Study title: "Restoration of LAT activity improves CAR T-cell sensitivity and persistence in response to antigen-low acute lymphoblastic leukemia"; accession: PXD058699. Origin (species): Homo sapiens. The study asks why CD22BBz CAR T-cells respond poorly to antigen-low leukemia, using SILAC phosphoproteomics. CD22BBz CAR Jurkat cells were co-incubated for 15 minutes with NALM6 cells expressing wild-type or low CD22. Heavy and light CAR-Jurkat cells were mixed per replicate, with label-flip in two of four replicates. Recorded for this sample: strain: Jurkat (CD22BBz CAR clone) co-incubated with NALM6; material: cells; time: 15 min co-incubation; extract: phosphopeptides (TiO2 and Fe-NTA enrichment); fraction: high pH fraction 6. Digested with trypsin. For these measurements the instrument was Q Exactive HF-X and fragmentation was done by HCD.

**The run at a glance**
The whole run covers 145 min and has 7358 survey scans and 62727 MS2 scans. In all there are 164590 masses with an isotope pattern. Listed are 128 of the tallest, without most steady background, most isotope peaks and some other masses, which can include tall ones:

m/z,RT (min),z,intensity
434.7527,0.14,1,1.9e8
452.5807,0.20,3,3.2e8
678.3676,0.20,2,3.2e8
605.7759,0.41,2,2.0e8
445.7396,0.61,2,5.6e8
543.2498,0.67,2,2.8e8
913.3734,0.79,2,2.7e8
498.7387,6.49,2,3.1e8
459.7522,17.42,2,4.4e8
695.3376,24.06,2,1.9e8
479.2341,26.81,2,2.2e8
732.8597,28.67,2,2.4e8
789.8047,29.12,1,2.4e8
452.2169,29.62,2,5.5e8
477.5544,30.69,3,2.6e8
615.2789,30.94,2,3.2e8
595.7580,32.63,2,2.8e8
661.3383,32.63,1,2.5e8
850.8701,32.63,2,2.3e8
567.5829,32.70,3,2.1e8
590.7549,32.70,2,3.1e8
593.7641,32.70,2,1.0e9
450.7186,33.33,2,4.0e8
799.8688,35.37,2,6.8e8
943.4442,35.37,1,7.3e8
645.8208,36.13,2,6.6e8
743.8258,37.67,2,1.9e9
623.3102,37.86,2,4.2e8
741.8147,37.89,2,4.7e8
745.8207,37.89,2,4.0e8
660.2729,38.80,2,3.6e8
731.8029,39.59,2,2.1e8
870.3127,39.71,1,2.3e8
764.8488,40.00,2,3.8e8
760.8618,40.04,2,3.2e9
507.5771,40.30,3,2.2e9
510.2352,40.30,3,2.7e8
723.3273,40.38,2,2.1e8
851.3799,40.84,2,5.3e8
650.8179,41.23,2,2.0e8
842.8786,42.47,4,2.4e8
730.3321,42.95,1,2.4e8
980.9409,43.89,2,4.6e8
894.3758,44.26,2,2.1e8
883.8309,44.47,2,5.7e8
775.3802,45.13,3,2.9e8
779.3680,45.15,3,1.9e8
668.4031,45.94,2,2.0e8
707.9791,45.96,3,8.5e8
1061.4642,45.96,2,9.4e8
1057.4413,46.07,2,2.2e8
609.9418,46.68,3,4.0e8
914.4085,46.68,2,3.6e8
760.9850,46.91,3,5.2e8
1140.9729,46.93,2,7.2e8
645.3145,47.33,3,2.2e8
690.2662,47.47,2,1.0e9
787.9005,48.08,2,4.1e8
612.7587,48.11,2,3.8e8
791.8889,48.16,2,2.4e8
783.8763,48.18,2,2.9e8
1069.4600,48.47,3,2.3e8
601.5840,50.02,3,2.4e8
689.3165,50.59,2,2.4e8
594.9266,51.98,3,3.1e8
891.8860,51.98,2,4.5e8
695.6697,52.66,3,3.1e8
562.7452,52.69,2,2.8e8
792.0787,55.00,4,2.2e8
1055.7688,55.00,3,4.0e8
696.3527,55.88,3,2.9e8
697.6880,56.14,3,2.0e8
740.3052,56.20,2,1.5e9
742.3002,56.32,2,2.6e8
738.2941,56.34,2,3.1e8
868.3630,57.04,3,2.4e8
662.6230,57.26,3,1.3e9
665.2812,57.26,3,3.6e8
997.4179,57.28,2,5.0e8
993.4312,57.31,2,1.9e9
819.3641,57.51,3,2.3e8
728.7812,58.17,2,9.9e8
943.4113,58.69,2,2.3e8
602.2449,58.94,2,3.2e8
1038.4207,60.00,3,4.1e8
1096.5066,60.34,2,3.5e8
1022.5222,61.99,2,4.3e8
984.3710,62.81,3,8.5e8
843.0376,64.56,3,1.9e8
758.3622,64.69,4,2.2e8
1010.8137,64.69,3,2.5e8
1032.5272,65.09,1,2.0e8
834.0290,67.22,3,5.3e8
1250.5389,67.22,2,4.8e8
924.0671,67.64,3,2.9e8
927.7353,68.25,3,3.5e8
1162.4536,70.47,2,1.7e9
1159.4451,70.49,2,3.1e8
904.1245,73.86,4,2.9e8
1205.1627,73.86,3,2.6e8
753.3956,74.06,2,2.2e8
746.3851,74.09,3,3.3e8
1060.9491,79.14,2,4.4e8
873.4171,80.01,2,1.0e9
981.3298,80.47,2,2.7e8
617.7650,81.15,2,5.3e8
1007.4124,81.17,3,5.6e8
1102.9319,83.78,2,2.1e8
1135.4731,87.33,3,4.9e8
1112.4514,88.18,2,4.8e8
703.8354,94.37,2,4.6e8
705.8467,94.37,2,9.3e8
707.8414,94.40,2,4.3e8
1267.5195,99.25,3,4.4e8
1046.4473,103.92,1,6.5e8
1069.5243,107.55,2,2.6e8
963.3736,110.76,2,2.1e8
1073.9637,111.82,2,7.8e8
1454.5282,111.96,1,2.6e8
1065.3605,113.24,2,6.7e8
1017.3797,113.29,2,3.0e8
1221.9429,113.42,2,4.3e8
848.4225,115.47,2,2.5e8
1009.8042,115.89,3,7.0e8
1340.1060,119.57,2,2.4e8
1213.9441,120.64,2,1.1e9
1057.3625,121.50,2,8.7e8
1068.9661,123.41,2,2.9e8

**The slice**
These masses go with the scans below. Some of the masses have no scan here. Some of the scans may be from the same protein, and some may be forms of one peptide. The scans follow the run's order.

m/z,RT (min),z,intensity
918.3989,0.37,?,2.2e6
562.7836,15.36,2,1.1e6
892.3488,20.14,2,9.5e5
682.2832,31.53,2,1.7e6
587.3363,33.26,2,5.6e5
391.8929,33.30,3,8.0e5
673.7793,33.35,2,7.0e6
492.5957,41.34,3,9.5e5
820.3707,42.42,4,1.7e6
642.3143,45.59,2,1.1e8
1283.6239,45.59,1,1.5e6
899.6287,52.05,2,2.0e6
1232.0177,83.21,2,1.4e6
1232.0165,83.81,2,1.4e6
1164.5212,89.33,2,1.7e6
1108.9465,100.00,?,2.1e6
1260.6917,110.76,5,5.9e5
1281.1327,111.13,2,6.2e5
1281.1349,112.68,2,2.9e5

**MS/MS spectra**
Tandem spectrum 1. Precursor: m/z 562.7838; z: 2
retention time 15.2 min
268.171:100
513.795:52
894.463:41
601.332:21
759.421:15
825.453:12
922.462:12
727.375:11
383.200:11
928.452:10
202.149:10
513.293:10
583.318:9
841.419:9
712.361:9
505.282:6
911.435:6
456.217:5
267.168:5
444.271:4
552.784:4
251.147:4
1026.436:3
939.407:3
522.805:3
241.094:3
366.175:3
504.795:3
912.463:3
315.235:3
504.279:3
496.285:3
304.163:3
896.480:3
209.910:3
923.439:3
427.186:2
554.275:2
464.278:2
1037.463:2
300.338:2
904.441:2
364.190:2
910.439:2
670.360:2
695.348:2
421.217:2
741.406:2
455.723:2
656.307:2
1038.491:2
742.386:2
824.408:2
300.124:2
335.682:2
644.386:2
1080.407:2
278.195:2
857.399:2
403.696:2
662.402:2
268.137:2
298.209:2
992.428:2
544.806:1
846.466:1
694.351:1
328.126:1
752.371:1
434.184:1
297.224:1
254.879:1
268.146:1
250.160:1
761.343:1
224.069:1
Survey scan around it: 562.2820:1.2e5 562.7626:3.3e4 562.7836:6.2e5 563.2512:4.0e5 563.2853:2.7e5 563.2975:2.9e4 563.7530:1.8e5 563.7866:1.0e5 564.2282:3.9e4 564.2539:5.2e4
Top candidate: S(ph)K(+4)ISEEVSR(+6) 90% / S(ph)K(+4)IESEVSR(+6) 5%
Protein: Centromere-associated protein E (CENPE, Q02224)
Peak labels (top candidate): 268.171 y2, 513.795 precursor-H3PO4²⁺, 759.421 b7-H3PO4, 825.453 y7, 202.149 b2-H3PO4, 712.361 y6, 251.147 y2-NH3, 315.235 b3-H3PO4, 496.285 y4, 304.163 y5-H2O²⁺, 554.275 precursor-NH3²⁺, 300.124 b2, 857.399 b7, 846.466 b8-H3PO4, 694.351 y6-H2O, 250.160 y2-H2O

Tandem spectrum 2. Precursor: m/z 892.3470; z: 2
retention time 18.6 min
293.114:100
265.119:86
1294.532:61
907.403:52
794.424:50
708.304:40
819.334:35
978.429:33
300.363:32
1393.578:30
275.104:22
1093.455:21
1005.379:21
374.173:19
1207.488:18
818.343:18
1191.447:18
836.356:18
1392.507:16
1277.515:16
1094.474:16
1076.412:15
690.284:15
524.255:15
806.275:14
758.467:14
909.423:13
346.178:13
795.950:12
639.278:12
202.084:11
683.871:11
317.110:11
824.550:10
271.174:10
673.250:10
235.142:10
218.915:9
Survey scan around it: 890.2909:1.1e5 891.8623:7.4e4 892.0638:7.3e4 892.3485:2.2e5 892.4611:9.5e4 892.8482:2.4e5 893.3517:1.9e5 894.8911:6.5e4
Top candidate: EYVSNDAAQS(ph)DDEEK(+4) 99%
Protein: WD repeat-containing protein 44 (WDR44, Q5JSH3)
Peak labels: 293.114 b2, 265.119 a2, 1294.532 y12-H3PO4, 907.403 y8-H3PO4, 708.304 y6-H3PO4, 978.429 b9, 1393.578 y13-H3PO4, 275.104 b2-H2O, 1093.455 y10-H3PO4, 1005.379 y8, 374.173 b3-H2O, 1207.488 y11-H3PO4, 1191.447 y10, 836.356 y7-H3PO4, 1392.507 y12, 1277.515 b12-H3PO4, 1076.412 y9, 690.284 b6-H2O, 524.255 y4, 806.275 y6, 639.278 y5, 202.084 internal SN, 317.110 internal SND

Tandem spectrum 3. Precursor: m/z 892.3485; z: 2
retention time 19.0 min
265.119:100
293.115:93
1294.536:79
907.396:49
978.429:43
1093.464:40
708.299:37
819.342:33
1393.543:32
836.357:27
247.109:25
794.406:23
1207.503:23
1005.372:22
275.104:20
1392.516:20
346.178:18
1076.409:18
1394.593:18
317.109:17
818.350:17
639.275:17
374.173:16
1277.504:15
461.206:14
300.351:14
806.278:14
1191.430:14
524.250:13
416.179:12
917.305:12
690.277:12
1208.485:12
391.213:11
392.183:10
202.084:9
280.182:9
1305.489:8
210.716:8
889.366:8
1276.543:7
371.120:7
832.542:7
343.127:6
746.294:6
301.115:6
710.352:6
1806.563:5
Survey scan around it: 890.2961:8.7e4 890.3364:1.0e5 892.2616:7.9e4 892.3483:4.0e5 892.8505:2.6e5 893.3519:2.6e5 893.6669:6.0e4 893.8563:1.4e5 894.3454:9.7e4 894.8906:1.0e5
Same precursor as scan 2 and at about the same time. The peaks in common include that scan's b9, y4, y5, y6, y8, y9, y10 and y12.
Top candidate: EYVSNDAAQS(ph)DDEEK(+4) 99%
Protein: WD repeat-containing protein 44 (WDR44, Q5JSH3)
Peak labels: 265.119 a2, 293.115 b2, 1294.536 y12-H3PO4, 907.396 y8-H3PO4, 978.429 b9, 1093.464 y10-H3PO4, 708.299 y6-H3PO4, 836.357 y7-H3PO4, 1207.503 y11-H3PO4, 1005.372 y8, 275.104 b2-H2O, 1392.516 y12, 1076.409 y9, 317.109 internal SND, 639.275 y5, 374.173 b3-H2O, 1277.504 b12-H3PO4, 461.206 b4-H2O, 806.278 y6, 1191.430 y10, 524.250 y4, 416.179 internal VSND, 917.305 y7-NH3, 690.277 b6-H2O, 391.213 y3-H2O, 392.183 b3, 202.084 internal SN, 280.182 y2, 1305.489 y11, 746.294 y13²⁺, 301.115 internal NDA

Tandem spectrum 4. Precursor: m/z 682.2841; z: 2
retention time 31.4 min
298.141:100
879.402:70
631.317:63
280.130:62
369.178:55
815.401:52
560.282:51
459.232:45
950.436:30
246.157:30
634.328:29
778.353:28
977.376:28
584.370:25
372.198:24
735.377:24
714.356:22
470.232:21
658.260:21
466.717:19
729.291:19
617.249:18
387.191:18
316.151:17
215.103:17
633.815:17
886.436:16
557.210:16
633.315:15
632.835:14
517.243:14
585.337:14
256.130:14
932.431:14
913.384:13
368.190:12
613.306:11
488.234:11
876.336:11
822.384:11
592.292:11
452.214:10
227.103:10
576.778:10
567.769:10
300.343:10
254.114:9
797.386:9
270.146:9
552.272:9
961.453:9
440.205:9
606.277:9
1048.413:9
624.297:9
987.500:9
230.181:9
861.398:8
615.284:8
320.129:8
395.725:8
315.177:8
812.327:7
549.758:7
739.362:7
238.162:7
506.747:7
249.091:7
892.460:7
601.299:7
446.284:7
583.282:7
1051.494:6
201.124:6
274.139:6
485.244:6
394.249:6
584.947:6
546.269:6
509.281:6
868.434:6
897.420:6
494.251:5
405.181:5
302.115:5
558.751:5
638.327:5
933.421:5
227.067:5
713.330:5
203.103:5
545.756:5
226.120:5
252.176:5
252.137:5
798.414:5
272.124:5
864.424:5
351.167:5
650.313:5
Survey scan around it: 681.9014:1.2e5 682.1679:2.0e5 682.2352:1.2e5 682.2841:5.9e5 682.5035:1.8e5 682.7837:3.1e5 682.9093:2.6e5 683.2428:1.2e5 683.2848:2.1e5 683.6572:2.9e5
Top candidate: (ac)-ATTATM(ox)ATSGS(ph)AR 98%
Protein: Eukaryotic initiation factor 4A-III (EIF4A3, P38919)
Peak labels: 298.141 b3-H2O, 879.402 y9-H3PO4, 631.317 y7-H3PO4, 369.178 b4-H2O, 560.282 y6-H3PO4, 459.232 y5-H3PO4, 950.436 y10-H3PO4, 246.157 y2, 778.353 y8-H3PO4, 977.376 y9, 372.198 y4-H3PO4, 470.232 b5-H2O, 658.260 y6, 729.291 y7, 387.191 b4, 316.151 b3, 215.103 b2, 557.210 y5, 256.130 internal TTA-H2O, 913.384 y9-CH4SO, 488.234 b5, 876.336 y8, 576.778 y12-H3PO4²⁺, 440.205 y9-H3PO4²⁺, 1048.413 y10, 320.129 internal ATM(ox), 315.177 y3-H3PO4, 812.327 y8-CH4SO, 249.091 internal TM(ox), 1051.494 y11-H3PO4, 274.139 internal TTA, 302.115 internal ATM(ox)-H2O, 203.103 internal TT

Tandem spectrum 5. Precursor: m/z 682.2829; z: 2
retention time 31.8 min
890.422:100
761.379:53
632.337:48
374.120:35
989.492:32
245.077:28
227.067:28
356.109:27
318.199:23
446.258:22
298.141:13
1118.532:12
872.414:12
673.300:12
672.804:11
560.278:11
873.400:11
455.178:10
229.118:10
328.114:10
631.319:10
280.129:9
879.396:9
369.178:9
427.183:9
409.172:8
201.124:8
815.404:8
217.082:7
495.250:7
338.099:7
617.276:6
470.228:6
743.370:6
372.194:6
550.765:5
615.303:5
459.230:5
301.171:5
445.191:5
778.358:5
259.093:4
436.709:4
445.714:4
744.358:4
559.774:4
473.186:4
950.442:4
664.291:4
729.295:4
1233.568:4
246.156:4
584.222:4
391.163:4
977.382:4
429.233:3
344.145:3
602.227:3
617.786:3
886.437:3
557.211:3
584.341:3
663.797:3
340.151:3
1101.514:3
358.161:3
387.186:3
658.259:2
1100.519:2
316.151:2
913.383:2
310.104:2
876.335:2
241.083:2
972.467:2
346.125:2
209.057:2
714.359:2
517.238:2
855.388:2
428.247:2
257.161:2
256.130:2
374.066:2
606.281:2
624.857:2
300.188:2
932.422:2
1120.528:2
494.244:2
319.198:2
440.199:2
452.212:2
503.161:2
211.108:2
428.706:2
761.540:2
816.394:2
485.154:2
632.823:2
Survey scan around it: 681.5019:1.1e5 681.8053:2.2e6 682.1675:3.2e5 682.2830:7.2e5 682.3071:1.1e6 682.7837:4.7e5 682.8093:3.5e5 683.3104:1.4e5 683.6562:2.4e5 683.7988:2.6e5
Same precursor as scan 4 and at about the same time. Shared peaks include that scan's b3, b4, y2, y5, y6, y7, y8 and y9.
Top candidate: (ac)-ATTATM(ox)ATSGS(ph)AR 65% / (ac)-ATTATM(ox)ATS(ph)GSAR 25%
Protein: Eukaryotic initiation factor 4A-III (EIF4A3, P38919)
Peak labels (top candidate): 298.141 b3-H2O, 560.278 y6-H3PO4, 631.319 y7-H3PO4, 879.396 y9-H3PO4, 369.178 b4-H2O, 470.228 b5-H2O, 372.194 y4-H3PO4, 459.230 y5-H3PO4, 778.358 y8-H3PO4, 950.442 y10-H3PO4, 729.295 y7, 246.156 y2, 977.382 y9, 557.211 y5, 387.186 b4, 658.259 y6, 316.151 b3, 913.383 y9-CH4SO, 876.335 y8, 440.199 y9-H3PO4²⁺

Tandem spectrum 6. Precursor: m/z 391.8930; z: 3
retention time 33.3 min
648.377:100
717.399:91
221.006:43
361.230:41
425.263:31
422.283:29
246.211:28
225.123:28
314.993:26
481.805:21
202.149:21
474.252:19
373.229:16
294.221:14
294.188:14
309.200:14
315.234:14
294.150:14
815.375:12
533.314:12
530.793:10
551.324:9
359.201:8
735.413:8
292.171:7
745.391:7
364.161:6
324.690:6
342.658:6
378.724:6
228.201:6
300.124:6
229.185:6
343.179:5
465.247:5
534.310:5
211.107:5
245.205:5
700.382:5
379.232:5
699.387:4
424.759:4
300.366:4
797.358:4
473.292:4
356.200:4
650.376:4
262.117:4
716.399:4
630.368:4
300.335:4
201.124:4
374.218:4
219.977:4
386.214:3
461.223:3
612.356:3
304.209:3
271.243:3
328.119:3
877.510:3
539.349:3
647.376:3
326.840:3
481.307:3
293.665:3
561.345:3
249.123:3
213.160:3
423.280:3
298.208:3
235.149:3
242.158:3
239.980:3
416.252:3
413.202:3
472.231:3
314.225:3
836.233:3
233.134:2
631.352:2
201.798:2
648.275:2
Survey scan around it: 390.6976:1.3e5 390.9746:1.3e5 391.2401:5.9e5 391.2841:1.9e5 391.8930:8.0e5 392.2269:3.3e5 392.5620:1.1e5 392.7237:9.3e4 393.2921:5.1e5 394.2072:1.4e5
Top candidate: ILK(+4)S(ph)PEIQR(+6) 99%
Protein: Large ribosomal subunit protein uL4 (RPL4, P36578)
Peak labels: 648.377 y5, 717.399 y6-H3PO4, 425.263 y7-H3PO4²⁺, 422.283 y3, 246.211 internal LK(+4), 481.805 y8-H3PO4²⁺, 474.252 y7²⁺, 309.200 y2, 815.375 y6, 533.314 y4-H2O, 530.793 y8²⁺, 551.324 y4, 359.201 y6-H3PO4²⁺, 292.171 y2-NH3, 324.690 y5²⁺, 300.124 internal K(+4)S(ph), 465.247 y7-H2O²⁺, 797.358 y6-H2O, 630.368 y5-H2O, 386.214 precursor-NH3³⁺, 631.352 y5-NH3

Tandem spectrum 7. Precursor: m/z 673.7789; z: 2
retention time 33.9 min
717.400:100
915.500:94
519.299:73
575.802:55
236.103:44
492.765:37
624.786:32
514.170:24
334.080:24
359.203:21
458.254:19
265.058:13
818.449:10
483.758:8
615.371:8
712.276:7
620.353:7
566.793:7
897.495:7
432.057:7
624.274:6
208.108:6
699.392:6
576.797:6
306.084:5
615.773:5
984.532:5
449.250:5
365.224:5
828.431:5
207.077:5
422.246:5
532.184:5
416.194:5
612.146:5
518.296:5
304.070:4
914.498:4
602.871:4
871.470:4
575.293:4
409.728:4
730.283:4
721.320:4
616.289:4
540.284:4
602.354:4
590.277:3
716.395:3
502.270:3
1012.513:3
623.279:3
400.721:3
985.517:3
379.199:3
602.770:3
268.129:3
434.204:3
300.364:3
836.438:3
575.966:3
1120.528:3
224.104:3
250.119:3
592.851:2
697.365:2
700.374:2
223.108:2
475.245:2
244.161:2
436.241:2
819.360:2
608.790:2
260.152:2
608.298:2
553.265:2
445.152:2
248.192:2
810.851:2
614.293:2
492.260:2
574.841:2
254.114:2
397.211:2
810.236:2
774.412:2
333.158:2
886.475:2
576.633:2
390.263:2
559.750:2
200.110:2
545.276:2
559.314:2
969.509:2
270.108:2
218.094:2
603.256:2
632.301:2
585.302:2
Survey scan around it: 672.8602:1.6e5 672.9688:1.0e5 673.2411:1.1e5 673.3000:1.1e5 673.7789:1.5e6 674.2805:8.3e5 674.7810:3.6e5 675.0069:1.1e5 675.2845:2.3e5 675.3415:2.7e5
Top candidate: S(ph)PS(ph)PTPTPGPSR(+6) 99%
Protein: Histone H3-like centromeric protein A (CENPA, P49450)
Peak labels: 717.400 y7, 915.500 y9, 519.299 y5, 492.765 y10-H3PO4²⁺, 624.786 precursor-H3PO4²⁺, 334.080 b3-H3PO4, 359.203 y7²⁺, 458.254 y9²⁺, 265.058 b2, 818.449 y8, 620.353 y6, 897.495 y9-H2O, 432.057 b3, 699.392 y7-H2O, 449.250 y9-H2O²⁺, 365.224 y3, 422.246 y4, 532.184 b5-H3PO4, 612.146 b5-H2O, 409.728 y8²⁺, 730.283 b7-H3PO4, 590.277 y11²⁺, 502.270 y5-NH3, 400.721 y8-H2O²⁺, 700.374 y7-NH3, 397.211 internal PTPT

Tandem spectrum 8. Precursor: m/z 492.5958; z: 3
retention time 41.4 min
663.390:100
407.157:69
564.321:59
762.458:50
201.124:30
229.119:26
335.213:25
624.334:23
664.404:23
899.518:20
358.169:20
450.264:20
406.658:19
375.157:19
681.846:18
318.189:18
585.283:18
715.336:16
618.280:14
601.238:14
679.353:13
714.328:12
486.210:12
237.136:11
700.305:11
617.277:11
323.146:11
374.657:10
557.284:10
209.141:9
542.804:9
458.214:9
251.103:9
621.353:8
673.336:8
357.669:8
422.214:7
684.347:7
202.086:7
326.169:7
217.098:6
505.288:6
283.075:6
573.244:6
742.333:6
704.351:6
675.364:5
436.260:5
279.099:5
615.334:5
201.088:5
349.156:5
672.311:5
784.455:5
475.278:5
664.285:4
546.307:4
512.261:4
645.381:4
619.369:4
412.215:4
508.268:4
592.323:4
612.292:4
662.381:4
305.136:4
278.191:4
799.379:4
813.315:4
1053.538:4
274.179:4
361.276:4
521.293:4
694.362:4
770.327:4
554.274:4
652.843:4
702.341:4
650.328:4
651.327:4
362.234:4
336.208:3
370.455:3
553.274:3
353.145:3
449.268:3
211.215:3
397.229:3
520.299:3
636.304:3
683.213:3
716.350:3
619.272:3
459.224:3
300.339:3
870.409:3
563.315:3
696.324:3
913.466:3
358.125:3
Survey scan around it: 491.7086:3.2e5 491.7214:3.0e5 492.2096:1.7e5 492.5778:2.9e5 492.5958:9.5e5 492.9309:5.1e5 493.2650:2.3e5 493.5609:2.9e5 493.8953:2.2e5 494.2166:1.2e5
Top candidate: LDYGQHVVAGTPGR(+6) 99%
Protein: Eukaryotic initiation factor 4A-III (EIF4A3, P38919)
Peak labels: 663.390 y7, 564.321 y6, 762.458 y8, 201.124 a2, 229.119 b2, 335.213 y3, 624.334 y12²⁺, 899.518 y9, 450.264 y9²⁺, 681.846 y13²⁺, 318.189 y3-NH3, 714.328 b6, 486.210 internal YGQH, 237.136 internal HV, 323.146 internal GQH, 209.141 internal HV-CO, 542.804 y11²⁺, 251.103 internal DY-CO, 673.336 y13-NH3²⁺, 357.669 b6²⁺, 422.214 internal GQHV, 505.288 y10-H2O²⁺, 436.260 y4, 279.099 internal DY, 615.334 y12-H2O²⁺, 349.156 b6-NH3²⁺, 475.278 y5-H2O, 546.307 y6-H2O, 645.381 y7-H2O

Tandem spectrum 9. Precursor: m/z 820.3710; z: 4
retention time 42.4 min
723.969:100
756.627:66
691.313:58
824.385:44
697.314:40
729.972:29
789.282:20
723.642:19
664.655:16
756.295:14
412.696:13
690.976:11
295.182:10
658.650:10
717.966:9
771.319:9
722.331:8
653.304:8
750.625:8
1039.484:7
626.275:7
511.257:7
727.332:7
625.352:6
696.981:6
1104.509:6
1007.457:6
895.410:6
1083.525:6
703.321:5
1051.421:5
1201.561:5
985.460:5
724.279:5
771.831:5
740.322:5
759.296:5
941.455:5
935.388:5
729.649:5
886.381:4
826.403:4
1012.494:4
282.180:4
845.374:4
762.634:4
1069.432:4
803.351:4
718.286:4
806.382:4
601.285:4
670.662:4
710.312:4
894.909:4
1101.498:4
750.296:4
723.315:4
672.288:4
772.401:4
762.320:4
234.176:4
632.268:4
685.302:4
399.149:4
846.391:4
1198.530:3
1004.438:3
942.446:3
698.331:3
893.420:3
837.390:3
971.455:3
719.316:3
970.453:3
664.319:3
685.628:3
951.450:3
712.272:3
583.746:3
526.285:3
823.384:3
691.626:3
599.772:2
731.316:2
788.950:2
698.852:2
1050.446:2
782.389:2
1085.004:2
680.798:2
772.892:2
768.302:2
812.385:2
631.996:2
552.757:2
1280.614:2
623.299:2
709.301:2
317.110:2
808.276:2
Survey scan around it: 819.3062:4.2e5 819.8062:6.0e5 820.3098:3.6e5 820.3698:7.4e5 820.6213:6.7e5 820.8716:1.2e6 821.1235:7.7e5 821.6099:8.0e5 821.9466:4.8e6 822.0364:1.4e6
Top candidate: TK(+4)EYVSNDAAQS(ph)DDEEK(+4)LQSQPTDTDGGR(+6) 80% / TK(+4)EYVSNDAAQSDDEEK(+4)LQS(ph)QPTDTDGGR(+6) 20%
Protein: WD repeat-containing protein 44 (WDR44, Q5JSH3)
Peak labels (top candidate): 824.385 y8, 412.696 y8²⁺, 295.182 y3, 1039.484 y10, 626.275 y6, 511.257 y5, 727.332 y7, 625.352 b5, 1083.525 b10, 985.460 y18-H3PO4²⁺, 941.455 b8, 1012.494 b9, 806.382 y8-H2O, 710.312 y7-NH3, 234.176 b2, 942.446 y17-NH3²⁺, 698.331 b13-H3PO4²⁺, 893.420 y16²⁺, 526.285 b4, 1085.004 y20-H3PO4²⁺, 680.798 b12-H2O²⁺, 1280.614 y12

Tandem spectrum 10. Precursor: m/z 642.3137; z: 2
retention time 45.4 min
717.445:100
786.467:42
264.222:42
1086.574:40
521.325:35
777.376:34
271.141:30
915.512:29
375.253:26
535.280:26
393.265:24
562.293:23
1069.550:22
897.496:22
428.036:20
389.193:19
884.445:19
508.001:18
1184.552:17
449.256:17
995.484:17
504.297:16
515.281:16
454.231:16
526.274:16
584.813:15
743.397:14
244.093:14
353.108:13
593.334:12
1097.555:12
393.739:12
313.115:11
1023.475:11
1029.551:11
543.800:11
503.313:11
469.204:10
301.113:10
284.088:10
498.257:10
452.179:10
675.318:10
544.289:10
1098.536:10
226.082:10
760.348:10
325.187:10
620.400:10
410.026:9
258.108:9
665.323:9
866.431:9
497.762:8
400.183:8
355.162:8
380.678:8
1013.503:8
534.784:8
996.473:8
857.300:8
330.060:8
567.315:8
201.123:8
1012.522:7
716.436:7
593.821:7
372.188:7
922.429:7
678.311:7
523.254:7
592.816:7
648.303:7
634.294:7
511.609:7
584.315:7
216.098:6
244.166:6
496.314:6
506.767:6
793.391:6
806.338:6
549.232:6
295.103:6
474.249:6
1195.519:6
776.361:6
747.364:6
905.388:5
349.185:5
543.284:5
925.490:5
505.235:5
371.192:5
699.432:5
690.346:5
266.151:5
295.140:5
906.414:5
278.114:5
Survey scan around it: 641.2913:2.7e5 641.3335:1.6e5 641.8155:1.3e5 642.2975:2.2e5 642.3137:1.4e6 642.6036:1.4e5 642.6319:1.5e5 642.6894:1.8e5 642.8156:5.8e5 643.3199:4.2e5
Top candidate: VGNES(ph)PVQELK(+4) 99%
Protein: WD repeat-containing protein 44 (WDR44, Q5JSH3)
Peak labels: 717.445 y6, 786.467 y7-H3PO4, 264.222 y2, 1086.574 y10-H3PO4, 521.325 y4, 271.141 b3, 915.512 y8-H3PO4, 375.253 y3-H2O, 393.265 y3, 884.445 y7, 1184.552 y10, 995.484 y8-H2O, 504.297 y4-NH3, 515.281 y9-H3PO4²⁺, 454.231 internal PVQE, 244.093 internal NE, 393.739 y7-H3PO4²⁺, 1029.551 y9-H3PO4, 503.313 y4-H2O, 469.204 b5-H3PO4, 301.113 internal GNE, 226.082 internal NE-H2O, 325.187 internal PVQ, 258.108 internal QE, 665.323 b7-H3PO4, 866.431 y7-H2O, 400.183 b4, 567.315 internal PVQEL, 372.188 a4, 922.429 b9-H3PO4, 216.098 internal NE-CO, 793.391 b8-H3PO4, 371.192 internal QEL, 699.432 y6-H2O

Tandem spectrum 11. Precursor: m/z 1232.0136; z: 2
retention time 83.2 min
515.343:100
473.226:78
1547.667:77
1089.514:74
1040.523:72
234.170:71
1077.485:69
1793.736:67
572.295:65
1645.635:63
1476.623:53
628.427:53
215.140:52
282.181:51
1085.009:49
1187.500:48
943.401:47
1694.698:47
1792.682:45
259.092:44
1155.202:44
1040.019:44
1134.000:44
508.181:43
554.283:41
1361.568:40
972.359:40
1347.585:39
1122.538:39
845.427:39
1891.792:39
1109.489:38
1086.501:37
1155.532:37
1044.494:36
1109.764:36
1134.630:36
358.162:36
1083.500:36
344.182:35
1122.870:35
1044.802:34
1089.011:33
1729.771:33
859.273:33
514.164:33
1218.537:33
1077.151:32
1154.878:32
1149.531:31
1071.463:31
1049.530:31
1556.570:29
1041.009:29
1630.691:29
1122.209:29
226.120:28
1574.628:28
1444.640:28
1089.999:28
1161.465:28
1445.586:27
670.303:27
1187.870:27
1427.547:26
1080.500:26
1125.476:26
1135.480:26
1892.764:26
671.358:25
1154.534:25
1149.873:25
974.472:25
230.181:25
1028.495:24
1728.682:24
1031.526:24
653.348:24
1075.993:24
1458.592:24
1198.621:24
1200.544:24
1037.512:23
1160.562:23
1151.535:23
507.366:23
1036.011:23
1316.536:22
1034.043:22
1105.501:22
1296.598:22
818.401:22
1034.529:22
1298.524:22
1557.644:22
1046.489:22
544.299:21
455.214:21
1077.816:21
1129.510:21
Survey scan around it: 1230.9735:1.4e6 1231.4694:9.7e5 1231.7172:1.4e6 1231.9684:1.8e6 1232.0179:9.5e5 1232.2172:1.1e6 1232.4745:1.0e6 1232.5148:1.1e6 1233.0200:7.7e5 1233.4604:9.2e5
Top candidate: TLEEVVM(ox)AEEEDEGTDR(+6)PGS(ph)PA 99%
Protein: SAC3 domain-containing protein 1 (SAC3D1, A6NKF1)
Peak labels: 473.226 b4, 1547.667 y15-H3PO4, 1793.736 b16, 572.295 b5, 1645.635 y15, 1476.623 y14-H3PO4, 215.140 b2, 1187.500 b21²⁺, 943.401 y9, 1694.698 y16-H3PO4, 1792.682 y16, 508.181 y5, 554.283 b5-H2O, 1347.585 y13-H3PO4, 845.427 y9-H3PO4, 358.162 internal EEV, 344.182 b3, 1218.537 y12-H3PO4, 670.303 y6, 1427.547 y13-H2O, 671.358 b6, 974.472 y10-H3PO4, 1728.682 y16-CH4SO, 653.348 b6-H2O, 818.401 b7, 544.299 a5, 455.214 b4-H2O, 1129.510 b10-H2O

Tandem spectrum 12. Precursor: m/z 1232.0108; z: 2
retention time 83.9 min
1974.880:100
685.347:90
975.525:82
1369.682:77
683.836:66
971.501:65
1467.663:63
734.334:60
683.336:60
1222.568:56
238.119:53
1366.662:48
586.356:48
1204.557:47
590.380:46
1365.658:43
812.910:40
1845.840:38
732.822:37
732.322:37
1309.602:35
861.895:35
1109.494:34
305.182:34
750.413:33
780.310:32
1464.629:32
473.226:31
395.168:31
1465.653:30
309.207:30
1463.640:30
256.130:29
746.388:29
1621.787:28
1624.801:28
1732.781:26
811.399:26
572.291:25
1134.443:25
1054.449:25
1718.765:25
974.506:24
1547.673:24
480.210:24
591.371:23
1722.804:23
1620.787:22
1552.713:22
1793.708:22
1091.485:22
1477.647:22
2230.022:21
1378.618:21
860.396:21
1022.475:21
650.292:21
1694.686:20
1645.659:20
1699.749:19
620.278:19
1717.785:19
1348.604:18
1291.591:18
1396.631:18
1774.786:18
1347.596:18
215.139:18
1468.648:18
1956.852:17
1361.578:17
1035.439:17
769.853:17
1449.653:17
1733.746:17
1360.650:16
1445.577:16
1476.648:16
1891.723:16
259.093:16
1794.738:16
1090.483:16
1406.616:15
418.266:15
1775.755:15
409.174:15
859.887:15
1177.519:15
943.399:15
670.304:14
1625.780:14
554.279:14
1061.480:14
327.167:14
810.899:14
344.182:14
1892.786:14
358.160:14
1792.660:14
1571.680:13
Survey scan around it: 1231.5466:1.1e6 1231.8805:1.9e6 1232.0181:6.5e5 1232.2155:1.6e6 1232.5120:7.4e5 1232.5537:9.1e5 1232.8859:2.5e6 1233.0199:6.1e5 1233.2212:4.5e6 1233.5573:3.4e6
The same precursor as scan 11. Recurring here: scan 11's b3, b4, b5, b16, y6, y9, y15 and y16.
Top candidate: TLEEVVM(ox)AEEEDEGTDR(+6)PGS(ph)PA 85% / something else 15%
Protein: SAC3 domain-containing protein 1 (SAC3D1, A6NKF1)
Peak labels: 473.226 b4, 256.130 y3-H3PO4, 572.291 b5, 1054.449 y10-H2O, 1547.673 y15-H3PO4, 1793.708 b16, 1694.686 y16-H3PO4, 1645.659 y15, 1348.604 y13-H3PO4 iso1, 1347.596 y13-H3PO4, 215.139 b2, 1445.577 y13, 1891.723 y17, 943.399 y9, 670.304 y6, 554.279 b5-H2O, 344.182 b3, 1792.660 y16

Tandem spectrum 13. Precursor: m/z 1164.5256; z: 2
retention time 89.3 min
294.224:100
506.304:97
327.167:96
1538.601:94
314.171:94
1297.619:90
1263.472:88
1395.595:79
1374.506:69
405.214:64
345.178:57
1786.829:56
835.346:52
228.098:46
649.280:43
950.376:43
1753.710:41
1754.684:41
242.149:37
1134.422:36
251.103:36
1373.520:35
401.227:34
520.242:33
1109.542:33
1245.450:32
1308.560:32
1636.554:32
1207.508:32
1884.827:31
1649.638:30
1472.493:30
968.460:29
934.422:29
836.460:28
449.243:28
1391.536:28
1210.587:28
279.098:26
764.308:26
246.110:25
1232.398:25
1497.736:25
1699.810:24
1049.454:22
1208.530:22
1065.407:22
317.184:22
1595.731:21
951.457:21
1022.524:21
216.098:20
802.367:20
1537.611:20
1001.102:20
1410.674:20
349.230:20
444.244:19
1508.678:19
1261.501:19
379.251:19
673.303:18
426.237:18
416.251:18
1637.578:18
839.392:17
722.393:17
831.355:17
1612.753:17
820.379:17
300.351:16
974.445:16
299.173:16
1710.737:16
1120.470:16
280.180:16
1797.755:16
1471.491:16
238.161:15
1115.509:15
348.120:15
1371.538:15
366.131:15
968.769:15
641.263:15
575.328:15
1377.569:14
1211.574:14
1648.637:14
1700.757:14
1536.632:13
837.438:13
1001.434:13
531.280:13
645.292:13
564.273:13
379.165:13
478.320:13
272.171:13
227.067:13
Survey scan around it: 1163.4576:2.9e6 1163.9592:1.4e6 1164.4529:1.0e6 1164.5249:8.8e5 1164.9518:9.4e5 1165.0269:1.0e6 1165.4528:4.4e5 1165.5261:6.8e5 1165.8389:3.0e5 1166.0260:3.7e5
Top candidate: SASVVSSDSISTSADNFS(ph)PDLR(+6) 99%
Protein: Phosphatidylinositol-3,5-bisphosphate 3-phosphatase MTMR2 (MTMR2, Q13614)
Peak labels: 294.224 y2, 506.304 y4, 327.167 b4-H2O, 1297.619 y12-H3PO4, 1395.595 y12, 345.178 b4, 1786.829 y17-H3PO4, 228.098 b3-H2O, 1109.542 y10-H3PO4, 1308.560 y11, 1207.508 y10, 1884.827 y17, 934.422 y7, 1210.587 y11-H3PO4, 246.110 b3, 1497.736 y14-H3PO4, 1699.810 y16-H3PO4, 1049.454 y8, 317.184 a4, 1595.731 y14, 951.457 y8-H3PO4, 802.367 b9-H2O, 444.244 b5, 1508.678 b16, 673.303 y5, 426.237 b5-H2O, 416.251 a5, 722.393 y6-H3PO4, 1612.753 y15-H3PO4, 820.379 b9, 1710.737 y15, 1120.470 y9, 1797.755 y16, 575.328 y5-H3PO4, 1377.569 y12-H2O, 531.280 b6

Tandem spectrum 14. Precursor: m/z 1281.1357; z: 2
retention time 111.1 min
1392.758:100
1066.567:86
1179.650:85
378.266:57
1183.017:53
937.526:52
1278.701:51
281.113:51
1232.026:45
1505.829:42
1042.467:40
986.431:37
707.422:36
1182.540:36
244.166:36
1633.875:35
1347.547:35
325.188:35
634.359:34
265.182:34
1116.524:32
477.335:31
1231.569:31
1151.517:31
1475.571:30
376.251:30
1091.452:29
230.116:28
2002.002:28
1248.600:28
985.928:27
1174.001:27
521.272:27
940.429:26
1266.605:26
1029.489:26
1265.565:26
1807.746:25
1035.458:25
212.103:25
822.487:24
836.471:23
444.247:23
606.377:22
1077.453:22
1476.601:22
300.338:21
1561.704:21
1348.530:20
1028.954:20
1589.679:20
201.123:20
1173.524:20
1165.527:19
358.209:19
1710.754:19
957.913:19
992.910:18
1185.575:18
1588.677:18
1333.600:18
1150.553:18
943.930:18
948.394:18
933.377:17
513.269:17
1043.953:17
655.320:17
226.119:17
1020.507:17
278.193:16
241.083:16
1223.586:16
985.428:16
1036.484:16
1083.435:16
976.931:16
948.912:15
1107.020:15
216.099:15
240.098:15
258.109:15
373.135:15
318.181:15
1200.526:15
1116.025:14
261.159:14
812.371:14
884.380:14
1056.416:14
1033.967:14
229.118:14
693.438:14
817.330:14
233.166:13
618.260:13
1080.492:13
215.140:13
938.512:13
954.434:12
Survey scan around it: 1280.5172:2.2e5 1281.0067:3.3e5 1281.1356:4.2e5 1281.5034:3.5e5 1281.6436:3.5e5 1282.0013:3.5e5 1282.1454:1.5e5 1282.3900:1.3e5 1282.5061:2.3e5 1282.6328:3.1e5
Top candidate: LTQTS(ph)STEQLNVLETETEVLNK(+4) 55% / LTQTSS(ph)TEQLNVLETETEVLNK(+4) 30% / LTQTSST(ph)EQLNVLETETEVLNK(+4) 10% / LTQT(ph)SSTEQLNVLETETEVLNK(+4) 5%
Protein: WD repeat-containing protein 44 (WDR44, Q5JSH3)
Peak labels (top candidate): 1392.758 y12, 1066.567 y9, 1179.650 y10, 378.266 y3, 937.526 y8, 1278.701 y11, 1505.829 y13, 707.422 y6, 1633.875 y14, 325.188 b3-H2O, 265.182 y2, 477.335 y4, 1151.517 b10-H2O, 1265.565 b11-H2O, 836.471 y7, 444.247 b4, 606.377 y5, 1185.575 b11-H3PO4, 513.269 b5-H3PO4, 1056.416 b9, 215.140 b2

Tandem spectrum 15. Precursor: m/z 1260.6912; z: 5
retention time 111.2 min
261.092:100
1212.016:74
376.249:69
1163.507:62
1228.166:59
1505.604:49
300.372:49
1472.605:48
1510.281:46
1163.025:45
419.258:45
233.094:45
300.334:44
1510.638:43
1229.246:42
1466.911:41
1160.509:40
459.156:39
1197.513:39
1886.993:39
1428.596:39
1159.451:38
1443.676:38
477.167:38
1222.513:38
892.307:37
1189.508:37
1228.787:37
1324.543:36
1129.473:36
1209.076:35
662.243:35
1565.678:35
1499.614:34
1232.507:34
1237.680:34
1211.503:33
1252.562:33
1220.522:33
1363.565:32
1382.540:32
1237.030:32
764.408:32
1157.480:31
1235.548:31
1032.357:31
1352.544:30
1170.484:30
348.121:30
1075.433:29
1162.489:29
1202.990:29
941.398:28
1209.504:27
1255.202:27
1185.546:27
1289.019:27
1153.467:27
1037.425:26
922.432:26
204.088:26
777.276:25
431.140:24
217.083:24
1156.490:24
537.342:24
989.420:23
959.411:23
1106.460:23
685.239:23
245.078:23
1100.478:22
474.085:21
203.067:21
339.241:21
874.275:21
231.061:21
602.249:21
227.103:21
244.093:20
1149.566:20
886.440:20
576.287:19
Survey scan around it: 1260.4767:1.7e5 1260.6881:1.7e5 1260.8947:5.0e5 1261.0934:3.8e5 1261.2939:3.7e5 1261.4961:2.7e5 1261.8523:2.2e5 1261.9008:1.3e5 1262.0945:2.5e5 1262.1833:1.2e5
Top candidate: unidentified

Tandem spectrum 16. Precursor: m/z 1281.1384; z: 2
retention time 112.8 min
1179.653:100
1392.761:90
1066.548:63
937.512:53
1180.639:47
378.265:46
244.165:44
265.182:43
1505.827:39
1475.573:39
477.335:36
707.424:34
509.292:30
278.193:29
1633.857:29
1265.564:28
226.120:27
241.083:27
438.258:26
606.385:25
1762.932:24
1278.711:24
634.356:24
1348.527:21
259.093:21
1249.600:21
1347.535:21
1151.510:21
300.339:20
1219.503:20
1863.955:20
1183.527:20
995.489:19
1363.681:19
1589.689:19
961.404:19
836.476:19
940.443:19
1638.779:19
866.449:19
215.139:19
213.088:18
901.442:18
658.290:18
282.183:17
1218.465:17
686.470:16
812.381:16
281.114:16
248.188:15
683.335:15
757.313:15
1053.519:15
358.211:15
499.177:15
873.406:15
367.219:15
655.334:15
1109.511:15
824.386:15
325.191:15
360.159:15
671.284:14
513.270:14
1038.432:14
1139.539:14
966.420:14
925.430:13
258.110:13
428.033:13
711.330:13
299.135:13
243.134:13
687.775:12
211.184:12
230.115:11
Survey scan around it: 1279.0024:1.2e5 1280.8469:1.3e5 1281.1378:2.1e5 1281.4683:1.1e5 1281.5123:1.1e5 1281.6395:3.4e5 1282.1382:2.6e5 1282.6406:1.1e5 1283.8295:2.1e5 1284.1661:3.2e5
Top candidate: LTQT(ph)SSTEQLNVLETETEVLNK(+4) 45% / LTQTS(ph)STEQLNVLETETEVLNK(+4) 35% / LTQTSS(ph)TEQLNVLETETEVLNK(+4) 10% / LTQTSST(ph)EQLNVLETETEVLNK(+4) 5%
Protein: WD repeat-containing protein 44 (WDR44, Q5JSH3)
Peak labels (top candidate): 1179.653 y10, 1392.761 y12, 1066.548 y9, 937.512 y8, 378.265 y3, 265.182 y2, 1505.827 y13, 477.335 y4, 707.424 y6, 1265.564 b11-H2O, 606.385 y5, 1762.932 y15, 1278.711 y11, 1151.510 b10-H2O, 1863.955 y16, 836.476 y7, 215.139 b2, 325.191 b3-H2O, 513.270 b5-H3PO4, 1038.432 b9-H2O, 258.110 internal EQ, 243.134 internal LE, 230.115 internal TQ

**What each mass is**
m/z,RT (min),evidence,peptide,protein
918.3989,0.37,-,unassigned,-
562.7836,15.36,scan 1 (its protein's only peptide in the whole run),S(ph)K(+4)ISEEVSR(+6),CENPE (rests on one peptide)
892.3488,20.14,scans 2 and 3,EYVSNDAAQS(ph)DDEEK(+4),WDR44
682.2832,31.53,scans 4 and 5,(ac)-ATTATM(ox)ATSGS(ph)AR,EIF4A3
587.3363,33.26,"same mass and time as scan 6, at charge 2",ILK(+4)S(ph)PEIQR(+6),RPL4
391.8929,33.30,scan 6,ILK(+4)S(ph)PEIQR(+6),RPL4
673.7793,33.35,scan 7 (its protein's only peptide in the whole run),S(ph)PS(ph)PTPTPGPSR(+6),CENPA (rests on one peptide)
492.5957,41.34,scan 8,LDYGQHVVAGTPGR(+6),EIF4A3
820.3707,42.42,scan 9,TK(+4)EYVSNDAAQS(ph)DDEEK(+4)LQSQPTDTDGGR(+6) (site uncertain),WDR44
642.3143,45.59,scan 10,VGNES(ph)PVQELK(+4),WDR44
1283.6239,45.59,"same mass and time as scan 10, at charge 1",VGNES(ph)PVQELK(+4),WDR44
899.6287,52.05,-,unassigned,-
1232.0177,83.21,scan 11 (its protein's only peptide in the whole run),TLEEVVM(ox)AEEEDEGTDR(+6)PGS(ph)PA,SAC3D1 (rests on one peptide)
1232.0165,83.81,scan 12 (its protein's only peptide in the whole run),TLEEVVM(ox)AEEEDEGTDR(+6)PGS(ph)PA,SAC3D1 (rests on one peptide)
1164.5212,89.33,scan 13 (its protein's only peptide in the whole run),SASVVSSDSISTSADNFS(ph)PDLR(+6),MTMR2 (rests on one peptide)
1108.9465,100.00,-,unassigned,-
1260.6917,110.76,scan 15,unassigned,-
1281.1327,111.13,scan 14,LTQTS(ph)STEQLNVLETETEVLNK(+4) (site uncertain),WDR44
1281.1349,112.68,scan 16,LTQT(ph)SSTEQLNVLETETEVLNK(+4) (site uncertain),WDR44

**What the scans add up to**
- Scans 2, 3, 9, 10, 14 and 16: 4 peptides of WD repeat-containing protein 44 (WDR44, Q5JSH3). These scans cover residues 46-56, 157-178 and 392-420 of its 913 residues.
- Scans 4, 5 and 8: 2 peptides of Eukaryotic initiation factor 4A-III (EIF4A3, P38919). These scans cover residues 2-14 and 153-166 of its 411 residues.